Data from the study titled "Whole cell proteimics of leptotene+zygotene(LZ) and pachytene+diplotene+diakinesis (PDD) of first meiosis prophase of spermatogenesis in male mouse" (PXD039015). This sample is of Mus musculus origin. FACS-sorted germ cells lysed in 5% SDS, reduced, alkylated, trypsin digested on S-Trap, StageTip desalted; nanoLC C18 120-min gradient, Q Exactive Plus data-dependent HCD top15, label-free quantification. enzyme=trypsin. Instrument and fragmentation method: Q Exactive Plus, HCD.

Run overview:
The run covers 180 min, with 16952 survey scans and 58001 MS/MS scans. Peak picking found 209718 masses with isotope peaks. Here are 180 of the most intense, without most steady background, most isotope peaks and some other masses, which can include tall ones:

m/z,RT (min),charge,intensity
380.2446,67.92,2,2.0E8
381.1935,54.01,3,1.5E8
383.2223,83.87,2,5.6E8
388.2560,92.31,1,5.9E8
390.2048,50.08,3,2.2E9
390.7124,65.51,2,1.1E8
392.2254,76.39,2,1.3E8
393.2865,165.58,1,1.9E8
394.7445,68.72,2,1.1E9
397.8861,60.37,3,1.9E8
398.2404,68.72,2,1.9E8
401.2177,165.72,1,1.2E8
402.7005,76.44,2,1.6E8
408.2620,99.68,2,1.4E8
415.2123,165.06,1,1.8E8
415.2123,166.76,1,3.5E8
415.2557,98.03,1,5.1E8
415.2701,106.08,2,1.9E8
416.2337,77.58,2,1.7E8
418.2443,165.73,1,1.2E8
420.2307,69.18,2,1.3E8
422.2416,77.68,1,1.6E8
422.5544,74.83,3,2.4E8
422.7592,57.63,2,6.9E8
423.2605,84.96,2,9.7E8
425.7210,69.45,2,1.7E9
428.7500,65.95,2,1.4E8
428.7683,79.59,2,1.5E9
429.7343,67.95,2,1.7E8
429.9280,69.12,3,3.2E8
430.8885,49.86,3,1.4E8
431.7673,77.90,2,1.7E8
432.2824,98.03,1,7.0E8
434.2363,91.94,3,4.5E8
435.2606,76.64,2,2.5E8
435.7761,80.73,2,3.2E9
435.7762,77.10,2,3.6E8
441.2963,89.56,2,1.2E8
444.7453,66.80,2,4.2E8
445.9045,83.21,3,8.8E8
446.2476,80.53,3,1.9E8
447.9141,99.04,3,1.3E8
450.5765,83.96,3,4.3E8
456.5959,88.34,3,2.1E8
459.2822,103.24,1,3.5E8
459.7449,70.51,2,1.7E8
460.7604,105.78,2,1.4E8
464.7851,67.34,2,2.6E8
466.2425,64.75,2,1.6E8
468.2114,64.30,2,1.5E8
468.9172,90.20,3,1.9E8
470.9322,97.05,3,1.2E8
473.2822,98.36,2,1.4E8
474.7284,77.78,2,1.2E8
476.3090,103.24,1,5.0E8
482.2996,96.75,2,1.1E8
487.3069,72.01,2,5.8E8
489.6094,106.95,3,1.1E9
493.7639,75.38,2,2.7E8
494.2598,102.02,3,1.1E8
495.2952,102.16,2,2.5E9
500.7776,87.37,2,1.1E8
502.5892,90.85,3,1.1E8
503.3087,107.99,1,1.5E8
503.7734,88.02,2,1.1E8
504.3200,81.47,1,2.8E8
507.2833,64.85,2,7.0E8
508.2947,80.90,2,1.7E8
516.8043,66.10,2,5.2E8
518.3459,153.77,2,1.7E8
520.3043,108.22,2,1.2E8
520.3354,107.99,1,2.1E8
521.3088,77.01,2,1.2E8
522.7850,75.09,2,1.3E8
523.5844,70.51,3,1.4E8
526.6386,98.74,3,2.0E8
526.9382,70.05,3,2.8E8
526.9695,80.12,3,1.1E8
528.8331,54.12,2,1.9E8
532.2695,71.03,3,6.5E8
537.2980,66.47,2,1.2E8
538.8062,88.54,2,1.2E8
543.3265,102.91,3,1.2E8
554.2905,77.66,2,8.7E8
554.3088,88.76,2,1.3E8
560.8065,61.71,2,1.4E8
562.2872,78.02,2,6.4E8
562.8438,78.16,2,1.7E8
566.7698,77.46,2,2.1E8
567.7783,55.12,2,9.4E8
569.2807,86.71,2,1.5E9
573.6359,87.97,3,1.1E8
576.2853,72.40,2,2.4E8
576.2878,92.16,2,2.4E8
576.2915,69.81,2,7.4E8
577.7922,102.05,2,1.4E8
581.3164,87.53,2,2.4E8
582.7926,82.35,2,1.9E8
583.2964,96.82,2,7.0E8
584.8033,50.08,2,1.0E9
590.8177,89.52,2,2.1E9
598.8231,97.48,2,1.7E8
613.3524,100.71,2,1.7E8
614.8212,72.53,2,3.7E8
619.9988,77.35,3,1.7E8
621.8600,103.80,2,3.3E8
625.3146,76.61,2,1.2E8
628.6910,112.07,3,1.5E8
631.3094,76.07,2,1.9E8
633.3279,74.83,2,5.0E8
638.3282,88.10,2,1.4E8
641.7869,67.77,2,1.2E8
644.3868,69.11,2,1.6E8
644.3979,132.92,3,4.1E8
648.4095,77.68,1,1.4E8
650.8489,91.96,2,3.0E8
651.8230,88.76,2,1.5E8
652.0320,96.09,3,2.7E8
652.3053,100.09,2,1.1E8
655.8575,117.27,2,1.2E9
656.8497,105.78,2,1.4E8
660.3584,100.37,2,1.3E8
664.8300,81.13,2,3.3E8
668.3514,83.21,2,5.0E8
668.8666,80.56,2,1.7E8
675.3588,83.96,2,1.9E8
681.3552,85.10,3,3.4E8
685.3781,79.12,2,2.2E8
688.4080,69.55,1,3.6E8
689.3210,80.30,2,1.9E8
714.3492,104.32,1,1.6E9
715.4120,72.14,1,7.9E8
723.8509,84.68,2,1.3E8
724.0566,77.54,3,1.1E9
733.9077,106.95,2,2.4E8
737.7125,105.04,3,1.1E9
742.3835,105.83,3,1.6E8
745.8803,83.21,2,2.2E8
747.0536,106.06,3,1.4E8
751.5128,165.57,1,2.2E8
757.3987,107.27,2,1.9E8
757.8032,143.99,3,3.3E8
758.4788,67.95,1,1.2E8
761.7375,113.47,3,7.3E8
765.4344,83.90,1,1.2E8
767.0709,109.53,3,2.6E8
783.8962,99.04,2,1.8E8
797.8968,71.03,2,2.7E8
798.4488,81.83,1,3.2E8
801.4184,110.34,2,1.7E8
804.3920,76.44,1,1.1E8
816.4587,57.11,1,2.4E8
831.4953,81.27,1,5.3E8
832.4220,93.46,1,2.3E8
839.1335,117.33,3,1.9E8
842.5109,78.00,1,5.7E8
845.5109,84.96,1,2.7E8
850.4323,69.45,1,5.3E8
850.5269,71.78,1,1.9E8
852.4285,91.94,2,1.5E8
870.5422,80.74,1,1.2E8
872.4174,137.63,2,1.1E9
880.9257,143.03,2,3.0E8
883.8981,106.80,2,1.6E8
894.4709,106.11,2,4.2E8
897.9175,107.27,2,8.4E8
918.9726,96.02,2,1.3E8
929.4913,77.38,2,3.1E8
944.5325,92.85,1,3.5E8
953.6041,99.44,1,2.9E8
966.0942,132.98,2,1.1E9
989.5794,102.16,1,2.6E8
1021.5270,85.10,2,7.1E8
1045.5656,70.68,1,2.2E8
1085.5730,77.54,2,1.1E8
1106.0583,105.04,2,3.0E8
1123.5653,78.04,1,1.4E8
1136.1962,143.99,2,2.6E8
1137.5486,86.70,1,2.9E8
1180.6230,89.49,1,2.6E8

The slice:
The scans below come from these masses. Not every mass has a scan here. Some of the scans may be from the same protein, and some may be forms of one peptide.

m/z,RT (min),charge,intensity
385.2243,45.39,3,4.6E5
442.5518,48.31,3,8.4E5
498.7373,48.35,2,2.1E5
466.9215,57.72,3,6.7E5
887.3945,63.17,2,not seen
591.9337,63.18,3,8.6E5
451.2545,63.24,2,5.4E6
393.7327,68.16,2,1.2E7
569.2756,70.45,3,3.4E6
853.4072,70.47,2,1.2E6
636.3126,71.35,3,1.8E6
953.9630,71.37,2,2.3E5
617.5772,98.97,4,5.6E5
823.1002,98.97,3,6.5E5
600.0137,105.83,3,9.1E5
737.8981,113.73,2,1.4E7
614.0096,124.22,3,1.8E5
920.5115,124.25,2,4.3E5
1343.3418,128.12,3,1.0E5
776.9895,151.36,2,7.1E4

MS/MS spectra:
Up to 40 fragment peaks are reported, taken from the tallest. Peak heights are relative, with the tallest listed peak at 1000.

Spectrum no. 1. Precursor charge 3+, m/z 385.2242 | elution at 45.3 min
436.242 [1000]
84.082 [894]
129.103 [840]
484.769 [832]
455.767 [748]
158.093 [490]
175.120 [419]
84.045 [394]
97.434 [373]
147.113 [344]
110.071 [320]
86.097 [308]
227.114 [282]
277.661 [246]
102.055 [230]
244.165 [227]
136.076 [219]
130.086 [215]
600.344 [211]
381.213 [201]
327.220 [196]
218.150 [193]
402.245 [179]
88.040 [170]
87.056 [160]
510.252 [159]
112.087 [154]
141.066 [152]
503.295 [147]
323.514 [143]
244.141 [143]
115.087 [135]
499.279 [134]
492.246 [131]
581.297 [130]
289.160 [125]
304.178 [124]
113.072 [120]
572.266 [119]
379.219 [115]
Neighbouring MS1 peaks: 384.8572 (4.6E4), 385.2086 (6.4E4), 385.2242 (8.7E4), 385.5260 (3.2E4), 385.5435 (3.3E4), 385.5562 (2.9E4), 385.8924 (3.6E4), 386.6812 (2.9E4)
Best match: SRPGRPTGGLR (0.99)
Ion assignments:
175.120  y1
402.245  y4
503.295  y5
600.344  y6
455.767  y9++
304.178  y9+++
244.141  b2
277.661  b5++
158.093  y1-NH3
227.114  b2-NH3
379.219  precursor-H2O+++
86.097  imm(L/I)
112.087  imm(R-NH3)

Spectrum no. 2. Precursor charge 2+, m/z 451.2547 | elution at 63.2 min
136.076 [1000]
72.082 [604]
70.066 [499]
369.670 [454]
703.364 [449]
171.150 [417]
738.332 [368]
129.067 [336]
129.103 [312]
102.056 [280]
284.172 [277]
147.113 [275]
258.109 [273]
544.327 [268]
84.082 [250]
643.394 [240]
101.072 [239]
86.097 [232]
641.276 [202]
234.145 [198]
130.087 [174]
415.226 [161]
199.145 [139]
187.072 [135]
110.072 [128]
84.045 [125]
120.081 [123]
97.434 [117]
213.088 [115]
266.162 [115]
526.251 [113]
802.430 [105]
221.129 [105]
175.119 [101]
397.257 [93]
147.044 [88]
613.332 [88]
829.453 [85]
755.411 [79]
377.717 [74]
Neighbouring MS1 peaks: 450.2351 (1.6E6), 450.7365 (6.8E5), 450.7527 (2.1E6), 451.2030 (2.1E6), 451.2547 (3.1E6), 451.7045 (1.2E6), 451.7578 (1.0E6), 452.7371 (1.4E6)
Best match: VVAENLEK (0.80)
Ion assignments:
147.113  y1
703.364  y6
802.430  y7
199.145  b2
129.103  y1-H2O
130.087  y1-NH3
171.150  a2
72.082  imm(V)
84.045  imm(E-H2O)
84.082  imm(K-NH3)
86.097  imm(L/I)
102.056  imm(E)

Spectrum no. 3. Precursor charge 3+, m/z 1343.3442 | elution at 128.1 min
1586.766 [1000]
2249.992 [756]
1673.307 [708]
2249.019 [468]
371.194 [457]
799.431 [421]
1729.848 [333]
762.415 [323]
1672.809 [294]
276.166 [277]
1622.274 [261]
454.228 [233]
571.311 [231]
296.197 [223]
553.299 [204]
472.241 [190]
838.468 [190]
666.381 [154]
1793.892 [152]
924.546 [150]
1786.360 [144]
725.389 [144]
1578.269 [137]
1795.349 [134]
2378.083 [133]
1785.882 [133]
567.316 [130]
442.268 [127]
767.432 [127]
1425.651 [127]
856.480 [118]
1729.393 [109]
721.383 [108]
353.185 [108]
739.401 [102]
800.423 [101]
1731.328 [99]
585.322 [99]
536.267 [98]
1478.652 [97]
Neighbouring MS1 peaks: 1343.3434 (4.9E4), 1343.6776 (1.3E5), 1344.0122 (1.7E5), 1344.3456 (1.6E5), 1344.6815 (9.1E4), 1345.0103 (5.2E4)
Best match: VTIQELTAPLLTTAQAKPGETQEEEANSGEEPFIETR (0.90)
Ion assignments:
276.166  y2
762.415  y6
1478.652  y13
2249.019  y20
1586.766  y29++
1622.274  y30++
1672.809  y31++
1793.892  y33++
442.268  b4
571.311  b5
856.480  b8
1578.269  y29-NH3++
296.197  b3-H2O
553.299  b5-H2O
666.381  b6-H2O
767.432  b7-H2O
838.468  b8-H2O
1673.307  b32-H2O++
353.185  int. IQE-H2O
371.194  int. IQE
472.241  int. TIQE

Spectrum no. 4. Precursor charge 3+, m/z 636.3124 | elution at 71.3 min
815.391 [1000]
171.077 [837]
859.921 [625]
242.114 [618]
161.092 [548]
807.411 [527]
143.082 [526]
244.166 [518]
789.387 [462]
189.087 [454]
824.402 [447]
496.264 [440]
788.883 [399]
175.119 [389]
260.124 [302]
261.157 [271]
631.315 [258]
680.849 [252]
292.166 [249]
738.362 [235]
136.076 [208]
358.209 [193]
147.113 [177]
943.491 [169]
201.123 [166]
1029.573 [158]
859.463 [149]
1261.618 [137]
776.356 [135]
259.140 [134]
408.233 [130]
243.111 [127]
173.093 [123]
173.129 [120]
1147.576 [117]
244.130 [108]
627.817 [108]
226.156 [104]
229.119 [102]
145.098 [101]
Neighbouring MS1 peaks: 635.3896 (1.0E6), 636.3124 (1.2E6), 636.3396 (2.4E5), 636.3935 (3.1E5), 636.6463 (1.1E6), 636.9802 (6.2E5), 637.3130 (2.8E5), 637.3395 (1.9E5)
Best match: STAATDVNGFKPSGSENPK (0.99)
Ion assignments:
147.113  y1
244.166  y2
358.209  y3
244.130  y4++
815.391  y8
943.491  y9
1147.576  y11
1261.618  y12
680.849  y13++
738.362  y14++
788.883  y15++
824.402  y16++
859.921  y17++
189.087  b2
260.124  b3
226.156  y2-H2O
171.077  b2-H2O
242.114  b3-H2O
161.092  a2
143.082  int. AA
145.098  int. TA-CO
173.093  int. TA
789.387  y15++ iso1

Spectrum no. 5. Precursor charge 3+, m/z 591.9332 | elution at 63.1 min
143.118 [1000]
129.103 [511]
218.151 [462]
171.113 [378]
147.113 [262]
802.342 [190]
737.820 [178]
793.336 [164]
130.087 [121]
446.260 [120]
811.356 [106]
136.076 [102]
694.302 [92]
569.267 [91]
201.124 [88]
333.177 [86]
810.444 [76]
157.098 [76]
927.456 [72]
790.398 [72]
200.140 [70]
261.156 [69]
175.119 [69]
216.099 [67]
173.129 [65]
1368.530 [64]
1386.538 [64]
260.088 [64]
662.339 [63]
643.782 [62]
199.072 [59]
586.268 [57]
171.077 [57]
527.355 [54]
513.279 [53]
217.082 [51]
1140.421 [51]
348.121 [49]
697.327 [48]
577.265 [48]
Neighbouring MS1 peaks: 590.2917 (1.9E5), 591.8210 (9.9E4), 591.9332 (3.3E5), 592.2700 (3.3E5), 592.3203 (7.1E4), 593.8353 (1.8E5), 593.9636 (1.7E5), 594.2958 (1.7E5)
Best match: AVESTDEDHQTDLDAK (0.99)
Ion assignments:
147.113  y1
218.151  y2
333.177  y3
446.260  y4
662.339  y6
790.398  y7
927.456  y8
586.268  y10++
643.782  y11++
694.302  y12++
737.820  y13++
802.342  y14++
171.113  b2
129.103  y1-H2O
130.087  y1-NH3
200.140  y2-H2O
201.124  y2-NH3
577.265  y10-H2O++
793.336  y14-H2O++
143.118  a2
199.072  int. ES-H2O
217.082  int. ES

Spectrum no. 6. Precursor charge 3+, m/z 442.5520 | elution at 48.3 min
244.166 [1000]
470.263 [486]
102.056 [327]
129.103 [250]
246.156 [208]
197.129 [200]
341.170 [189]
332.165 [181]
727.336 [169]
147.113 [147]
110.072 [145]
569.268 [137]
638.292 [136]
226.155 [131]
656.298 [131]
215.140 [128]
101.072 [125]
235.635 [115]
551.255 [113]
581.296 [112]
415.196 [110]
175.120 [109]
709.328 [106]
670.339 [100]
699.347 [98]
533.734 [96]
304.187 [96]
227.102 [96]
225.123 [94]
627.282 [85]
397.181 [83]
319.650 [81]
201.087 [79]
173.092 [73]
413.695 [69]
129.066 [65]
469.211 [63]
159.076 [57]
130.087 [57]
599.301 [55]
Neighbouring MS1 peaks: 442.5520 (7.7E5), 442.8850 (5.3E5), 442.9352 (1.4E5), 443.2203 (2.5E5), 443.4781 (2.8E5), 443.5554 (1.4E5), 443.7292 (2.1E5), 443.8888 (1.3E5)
Best match: EREPGSAEPEPK (0.99)
Ion assignments:
147.113  y1
244.166  y2
470.263  y4
235.635  y4++
599.301  y5
670.339  y6
415.196  b3
569.268  b5
656.298  b6
727.336  b7
129.103  y1-H2O
130.087  y1-NH3
226.155  y2-H2O
581.296  y5-H2O
397.181  b3-H2O
551.255  b5-H2O
638.292  b6-H2O
319.650  b6-H2O++
709.328  b7-H2O
102.056  a1
699.347  a7
159.076  int. SA
173.092  int. AE-CO
201.087  int. AE
227.102  int. EP

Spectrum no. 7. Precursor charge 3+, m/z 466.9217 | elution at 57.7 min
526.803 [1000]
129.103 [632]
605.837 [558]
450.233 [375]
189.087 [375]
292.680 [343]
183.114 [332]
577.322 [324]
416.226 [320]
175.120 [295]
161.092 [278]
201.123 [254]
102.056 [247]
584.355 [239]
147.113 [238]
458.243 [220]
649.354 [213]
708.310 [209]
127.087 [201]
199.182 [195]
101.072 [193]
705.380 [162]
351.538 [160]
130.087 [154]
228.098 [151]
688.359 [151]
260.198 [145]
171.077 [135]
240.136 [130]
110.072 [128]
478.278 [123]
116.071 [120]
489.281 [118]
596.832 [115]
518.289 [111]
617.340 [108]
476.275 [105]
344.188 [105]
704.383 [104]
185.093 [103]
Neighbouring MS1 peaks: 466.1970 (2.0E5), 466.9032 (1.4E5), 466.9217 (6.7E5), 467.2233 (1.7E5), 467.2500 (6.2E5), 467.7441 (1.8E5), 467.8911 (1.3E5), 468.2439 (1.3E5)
Best match: TSGTPGNRPGSVIR (0.90)
Ion assignments:
175.120  y1
478.278  y9++
526.803  y10++
577.322  y11++
605.837  y12++
649.354  y13++
189.087  b2
518.289  y10-NH3++
596.832  y12-H2O++
171.077  b2-H2O
228.098  b3-H2O
161.092  a2

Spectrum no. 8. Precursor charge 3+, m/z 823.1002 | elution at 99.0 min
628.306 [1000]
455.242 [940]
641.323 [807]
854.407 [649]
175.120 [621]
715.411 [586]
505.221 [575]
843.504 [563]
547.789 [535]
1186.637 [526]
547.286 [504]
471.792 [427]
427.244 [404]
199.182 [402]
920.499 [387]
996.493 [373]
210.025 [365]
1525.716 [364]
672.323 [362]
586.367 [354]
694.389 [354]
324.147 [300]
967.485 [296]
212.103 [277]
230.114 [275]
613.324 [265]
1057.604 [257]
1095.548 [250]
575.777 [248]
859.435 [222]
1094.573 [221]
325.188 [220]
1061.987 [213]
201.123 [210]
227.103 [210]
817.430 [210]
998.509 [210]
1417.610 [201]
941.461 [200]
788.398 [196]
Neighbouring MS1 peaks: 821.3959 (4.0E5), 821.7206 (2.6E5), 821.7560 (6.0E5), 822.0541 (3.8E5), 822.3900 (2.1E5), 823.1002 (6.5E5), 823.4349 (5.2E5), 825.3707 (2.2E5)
Best match: NRIEDPEINSIEDVKEGQLLR (0.99)
Ion assignments:
175.120  y1
586.367  y5
715.411  y6
843.504  y7
471.792  y8++
1057.604  y9
1186.637  y10
920.499  y16++
628.306  b5
854.407  b7
967.485  b8
641.323  b11++
1525.716  b13
941.461  b16++
575.777  b10-H2O++
817.430  precursor-NH3+++
201.123  int. SI
227.103  int. PE

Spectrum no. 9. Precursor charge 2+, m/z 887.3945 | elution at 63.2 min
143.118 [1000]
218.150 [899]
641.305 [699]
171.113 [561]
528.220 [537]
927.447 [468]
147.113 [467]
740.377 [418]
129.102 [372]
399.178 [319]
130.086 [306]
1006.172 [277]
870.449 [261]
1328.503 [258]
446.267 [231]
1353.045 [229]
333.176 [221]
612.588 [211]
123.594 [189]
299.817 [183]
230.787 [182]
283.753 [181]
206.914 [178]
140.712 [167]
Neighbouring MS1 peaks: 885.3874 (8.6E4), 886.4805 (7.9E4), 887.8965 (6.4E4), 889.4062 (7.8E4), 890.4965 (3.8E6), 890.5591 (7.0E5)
The same neutral mass as scan 5, in a different charge state and at about the same time. Shared peaks include scan 5's b2, y1, y2, y3, y4 and y8.
Best match: AVESTDEDHQTDLDAK (0.90)
Ion assignments:
147.113  y1
218.150  y2
333.176  y3
446.267  y4
927.447  y8
171.113  b2
129.102  y1-H2O
130.086  y1-NH3
143.118  a2

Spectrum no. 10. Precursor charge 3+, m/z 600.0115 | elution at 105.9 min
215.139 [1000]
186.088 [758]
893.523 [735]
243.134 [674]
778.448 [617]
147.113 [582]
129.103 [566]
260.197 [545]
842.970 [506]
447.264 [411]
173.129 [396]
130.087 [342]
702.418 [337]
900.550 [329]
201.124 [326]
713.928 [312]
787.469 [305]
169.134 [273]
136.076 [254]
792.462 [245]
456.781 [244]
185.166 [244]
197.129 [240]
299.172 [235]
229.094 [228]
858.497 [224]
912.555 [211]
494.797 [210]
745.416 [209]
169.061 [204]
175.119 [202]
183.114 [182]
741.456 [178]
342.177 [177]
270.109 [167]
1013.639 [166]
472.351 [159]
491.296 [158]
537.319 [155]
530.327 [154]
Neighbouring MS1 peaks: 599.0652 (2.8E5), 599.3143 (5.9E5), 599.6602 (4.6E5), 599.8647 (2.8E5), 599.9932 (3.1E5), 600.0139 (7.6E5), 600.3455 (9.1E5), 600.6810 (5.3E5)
Best match: IEEYGLRPVPGDLVLK (0.90)
Ion assignments:
147.113  y1
260.197  y2
472.351  y4
741.456  y7
713.928  y13++
778.448  y14++
842.970  y15++
243.134  b2
129.103  y1-H2O
130.087  y1-NH3
215.139  a2
270.109  int. PGD
136.076  imm(Y)

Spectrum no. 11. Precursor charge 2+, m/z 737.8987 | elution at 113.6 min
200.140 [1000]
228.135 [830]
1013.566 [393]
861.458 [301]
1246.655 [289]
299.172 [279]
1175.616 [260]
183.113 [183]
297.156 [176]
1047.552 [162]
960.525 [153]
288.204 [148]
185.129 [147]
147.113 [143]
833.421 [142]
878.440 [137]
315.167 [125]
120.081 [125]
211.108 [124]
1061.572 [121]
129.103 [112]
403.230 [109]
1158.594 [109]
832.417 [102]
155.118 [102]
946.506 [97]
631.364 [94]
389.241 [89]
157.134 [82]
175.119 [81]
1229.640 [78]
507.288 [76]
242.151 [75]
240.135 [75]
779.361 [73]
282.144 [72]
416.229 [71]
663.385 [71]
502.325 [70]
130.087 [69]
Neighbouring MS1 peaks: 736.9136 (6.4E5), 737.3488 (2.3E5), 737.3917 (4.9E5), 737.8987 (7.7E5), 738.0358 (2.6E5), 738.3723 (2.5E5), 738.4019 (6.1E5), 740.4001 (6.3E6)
Best match: NLANTVTEEILEK isolated at M+1 (0.90)
Ion assignments:
147.113  y1
389.241  y3
502.325  y4
631.364  y5
861.458  y7
960.525  y8
1061.572  y9
1175.616  y10
1246.655  y11
228.135  b2
299.172  b3
129.103  y1-H2O
130.087  y1-NH3
1158.594  y10-NH3
1229.640  y11-NH3
211.108  b2-NH3
282.144  b3-NH3
200.140  a2
157.134  int. LA-CO
185.129  int. LA
297.156  int. NTV-H2O
315.167  int. NTV

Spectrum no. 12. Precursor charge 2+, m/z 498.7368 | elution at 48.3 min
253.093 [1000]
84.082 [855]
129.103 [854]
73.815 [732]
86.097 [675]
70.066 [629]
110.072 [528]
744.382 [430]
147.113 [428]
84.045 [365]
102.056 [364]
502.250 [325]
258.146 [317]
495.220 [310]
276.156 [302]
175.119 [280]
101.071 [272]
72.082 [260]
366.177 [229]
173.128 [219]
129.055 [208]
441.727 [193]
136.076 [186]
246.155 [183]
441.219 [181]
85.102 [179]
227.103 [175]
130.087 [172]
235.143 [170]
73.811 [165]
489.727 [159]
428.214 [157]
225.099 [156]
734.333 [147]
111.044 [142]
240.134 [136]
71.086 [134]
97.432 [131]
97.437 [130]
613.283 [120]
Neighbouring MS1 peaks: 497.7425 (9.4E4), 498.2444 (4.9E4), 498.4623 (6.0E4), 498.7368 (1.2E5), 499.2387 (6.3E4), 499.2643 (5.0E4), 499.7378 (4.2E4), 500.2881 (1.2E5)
Best match: DHLEPEEK (0.99)
Ion assignments:
147.113  y1
276.156  y2
502.250  y4
744.382  y6
441.219  y7++
253.093  b2
366.177  b3
495.220  b4
129.103  y1-H2O
130.087  y1-NH3
258.146  y2-H2O
613.283  y5-H2O
225.099  a2
489.727  precursor-H2O++
227.103  int. EP
70.066  imm(P)
84.045  imm(E-H2O)
84.082  imm(K-NH3)
86.097  imm(L/I)
102.056  imm(E)
110.072  imm(H)

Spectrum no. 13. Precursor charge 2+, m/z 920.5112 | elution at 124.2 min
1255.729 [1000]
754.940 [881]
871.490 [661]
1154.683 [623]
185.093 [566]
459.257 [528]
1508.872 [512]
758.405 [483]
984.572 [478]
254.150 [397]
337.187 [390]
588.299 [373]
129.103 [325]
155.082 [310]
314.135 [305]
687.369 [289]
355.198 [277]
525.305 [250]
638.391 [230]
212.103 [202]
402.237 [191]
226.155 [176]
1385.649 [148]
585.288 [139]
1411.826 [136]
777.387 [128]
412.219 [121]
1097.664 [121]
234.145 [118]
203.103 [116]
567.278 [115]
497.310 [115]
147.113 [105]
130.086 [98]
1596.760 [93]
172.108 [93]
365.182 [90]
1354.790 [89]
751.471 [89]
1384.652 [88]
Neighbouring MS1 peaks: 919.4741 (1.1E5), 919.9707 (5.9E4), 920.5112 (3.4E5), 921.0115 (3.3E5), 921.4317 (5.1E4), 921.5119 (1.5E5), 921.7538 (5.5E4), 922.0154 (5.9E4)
Best match: TTEPGVTGLILAVEGPASK (0.99)
Ion assignments:
147.113  y1
234.145  y2
402.237  y4
459.257  y5
588.299  y6
687.369  y7
758.405  y8
871.490  y9
984.572  y10
1097.664  y11
1154.683  y12
1255.729  y13
1354.790  y14
1411.826  y15
1508.872  y16
754.940  y16++
203.103  b2
585.288  b6
129.103  y1-H2O
130.086  y1-NH3
185.093  b2-H2O
314.135  b3-H2O
567.278  b6-H2O
155.082  int. PG
254.150  int. PGV
355.198  int. PGVT
412.219  int. PGVTG
525.305  int. PGVTGL

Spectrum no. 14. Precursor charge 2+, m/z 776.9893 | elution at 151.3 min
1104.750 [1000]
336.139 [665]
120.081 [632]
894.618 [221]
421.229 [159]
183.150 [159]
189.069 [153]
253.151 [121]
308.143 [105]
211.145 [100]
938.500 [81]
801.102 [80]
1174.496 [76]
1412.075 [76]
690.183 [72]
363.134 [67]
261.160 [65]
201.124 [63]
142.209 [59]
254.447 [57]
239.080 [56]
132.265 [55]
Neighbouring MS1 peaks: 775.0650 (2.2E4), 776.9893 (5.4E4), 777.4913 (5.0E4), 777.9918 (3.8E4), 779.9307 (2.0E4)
Best match: MGFIPLPLAVLLIR (0.90)
Ion assignments:
894.618  y8
1104.750  y10
189.069  b2
336.139  b3
308.143  a3
183.150  int. IP-CO
211.145  int. IP
261.160  int. FI
120.081  imm(F)

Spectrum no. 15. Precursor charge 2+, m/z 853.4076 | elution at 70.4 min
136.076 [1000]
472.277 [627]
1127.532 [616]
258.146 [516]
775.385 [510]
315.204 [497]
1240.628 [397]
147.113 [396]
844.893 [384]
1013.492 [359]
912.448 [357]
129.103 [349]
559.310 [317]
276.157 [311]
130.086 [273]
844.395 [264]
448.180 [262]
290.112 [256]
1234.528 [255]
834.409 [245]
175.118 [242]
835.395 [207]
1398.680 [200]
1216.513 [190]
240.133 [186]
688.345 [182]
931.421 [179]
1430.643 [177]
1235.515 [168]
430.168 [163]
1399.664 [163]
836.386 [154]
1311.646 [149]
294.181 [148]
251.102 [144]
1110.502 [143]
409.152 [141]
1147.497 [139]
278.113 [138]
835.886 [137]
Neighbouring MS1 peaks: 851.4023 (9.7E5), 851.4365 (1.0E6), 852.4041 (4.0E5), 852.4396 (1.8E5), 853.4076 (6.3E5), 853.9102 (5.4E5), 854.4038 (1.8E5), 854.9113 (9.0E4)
Best match: GSYSALNTHSESPVEK (0.99)
Ion assignments:
147.113  y1
276.157  y2
472.277  y4
559.310  y5
688.345  y6
775.385  y7
912.448  y8
1013.492  y9
1127.532  y10
1240.628  y11
1311.646  y12
1398.680  y13
931.421  b9
1147.497  b11
1234.528  b12
1430.643  b14
129.103  y1-H2O
130.086  y1-NH3
258.146  y2-H2O
1110.502  y10-NH3
290.112  b3-H2O
448.180  b5-H2O
1216.513  b12-H2O
844.395  precursor-H2O++
844.893  precursor-NH3++
251.102  int. SY
136.076  imm(Y)

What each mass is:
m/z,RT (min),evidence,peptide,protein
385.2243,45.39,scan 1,SRPGRPTGGLR,Hirip3
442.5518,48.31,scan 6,EREPGSAEPEPK,Otud4
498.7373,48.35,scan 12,DHLEPEEK,Hirip3
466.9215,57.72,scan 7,TSGTPGNRPGSVIR,Spag9
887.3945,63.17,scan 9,AVESTDEDHQTDLDAK,Hirip3
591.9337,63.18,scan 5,AVESTDEDHQTDLDAK,Hirip3
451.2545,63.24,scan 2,VVAENLEK (uncertain),"Becn1, if the peptide is right"
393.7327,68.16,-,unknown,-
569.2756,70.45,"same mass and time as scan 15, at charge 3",GSYSALNTHSESPVEK,Pdcd11
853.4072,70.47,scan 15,GSYSALNTHSESPVEK,Pdcd11
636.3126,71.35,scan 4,STAATDVNGFKPSGSENPK,Otud4
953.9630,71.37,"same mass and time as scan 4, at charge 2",STAATDVNGFKPSGSENPK,Otud4
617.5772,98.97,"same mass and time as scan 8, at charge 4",NRIEDPEINSIEDVKEGQLLR,Pdcd11
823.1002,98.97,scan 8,NRIEDPEINSIEDVKEGQLLR,Pdcd11
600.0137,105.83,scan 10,IEEYGLRPVPGDLVLK,Pus7
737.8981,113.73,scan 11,NLANTVTEEILEK isolated at M+1,Syncrip
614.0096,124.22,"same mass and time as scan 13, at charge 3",TTEPGVTGLILAVEGPASK,Pdcd11
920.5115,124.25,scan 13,TTEPGVTGLILAVEGPASK,Pdcd11
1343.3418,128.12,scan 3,VTIQELTAPLLTTAQAKPGETQEEEANSGEEPFIETR,Becn1
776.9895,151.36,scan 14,MGFIPLPLAVLLIR,Tapt1

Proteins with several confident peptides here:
- Scans 1, 5, 9 and 12: 3 peptides of HIRA-interacting protein 3 (Hirip3, Q8BLH7). These scans cover residues 40-47, 131-146 and 269-279 of its 601 residues.
- Scans 4 and 6: 2 peptides of OTU domain-containing protein 4 (Otud4, B2RRE7). These scans cover residues 213-231 and 965-976 of its 1107 residues.
- Scans 8, 13 and 15: 3 peptides of Protein RRP5 homolog (Pdcd11, Q6NS46). These scans cover residues 982-1000, 1138-1153 and 1319-1339 of its 1862 residues.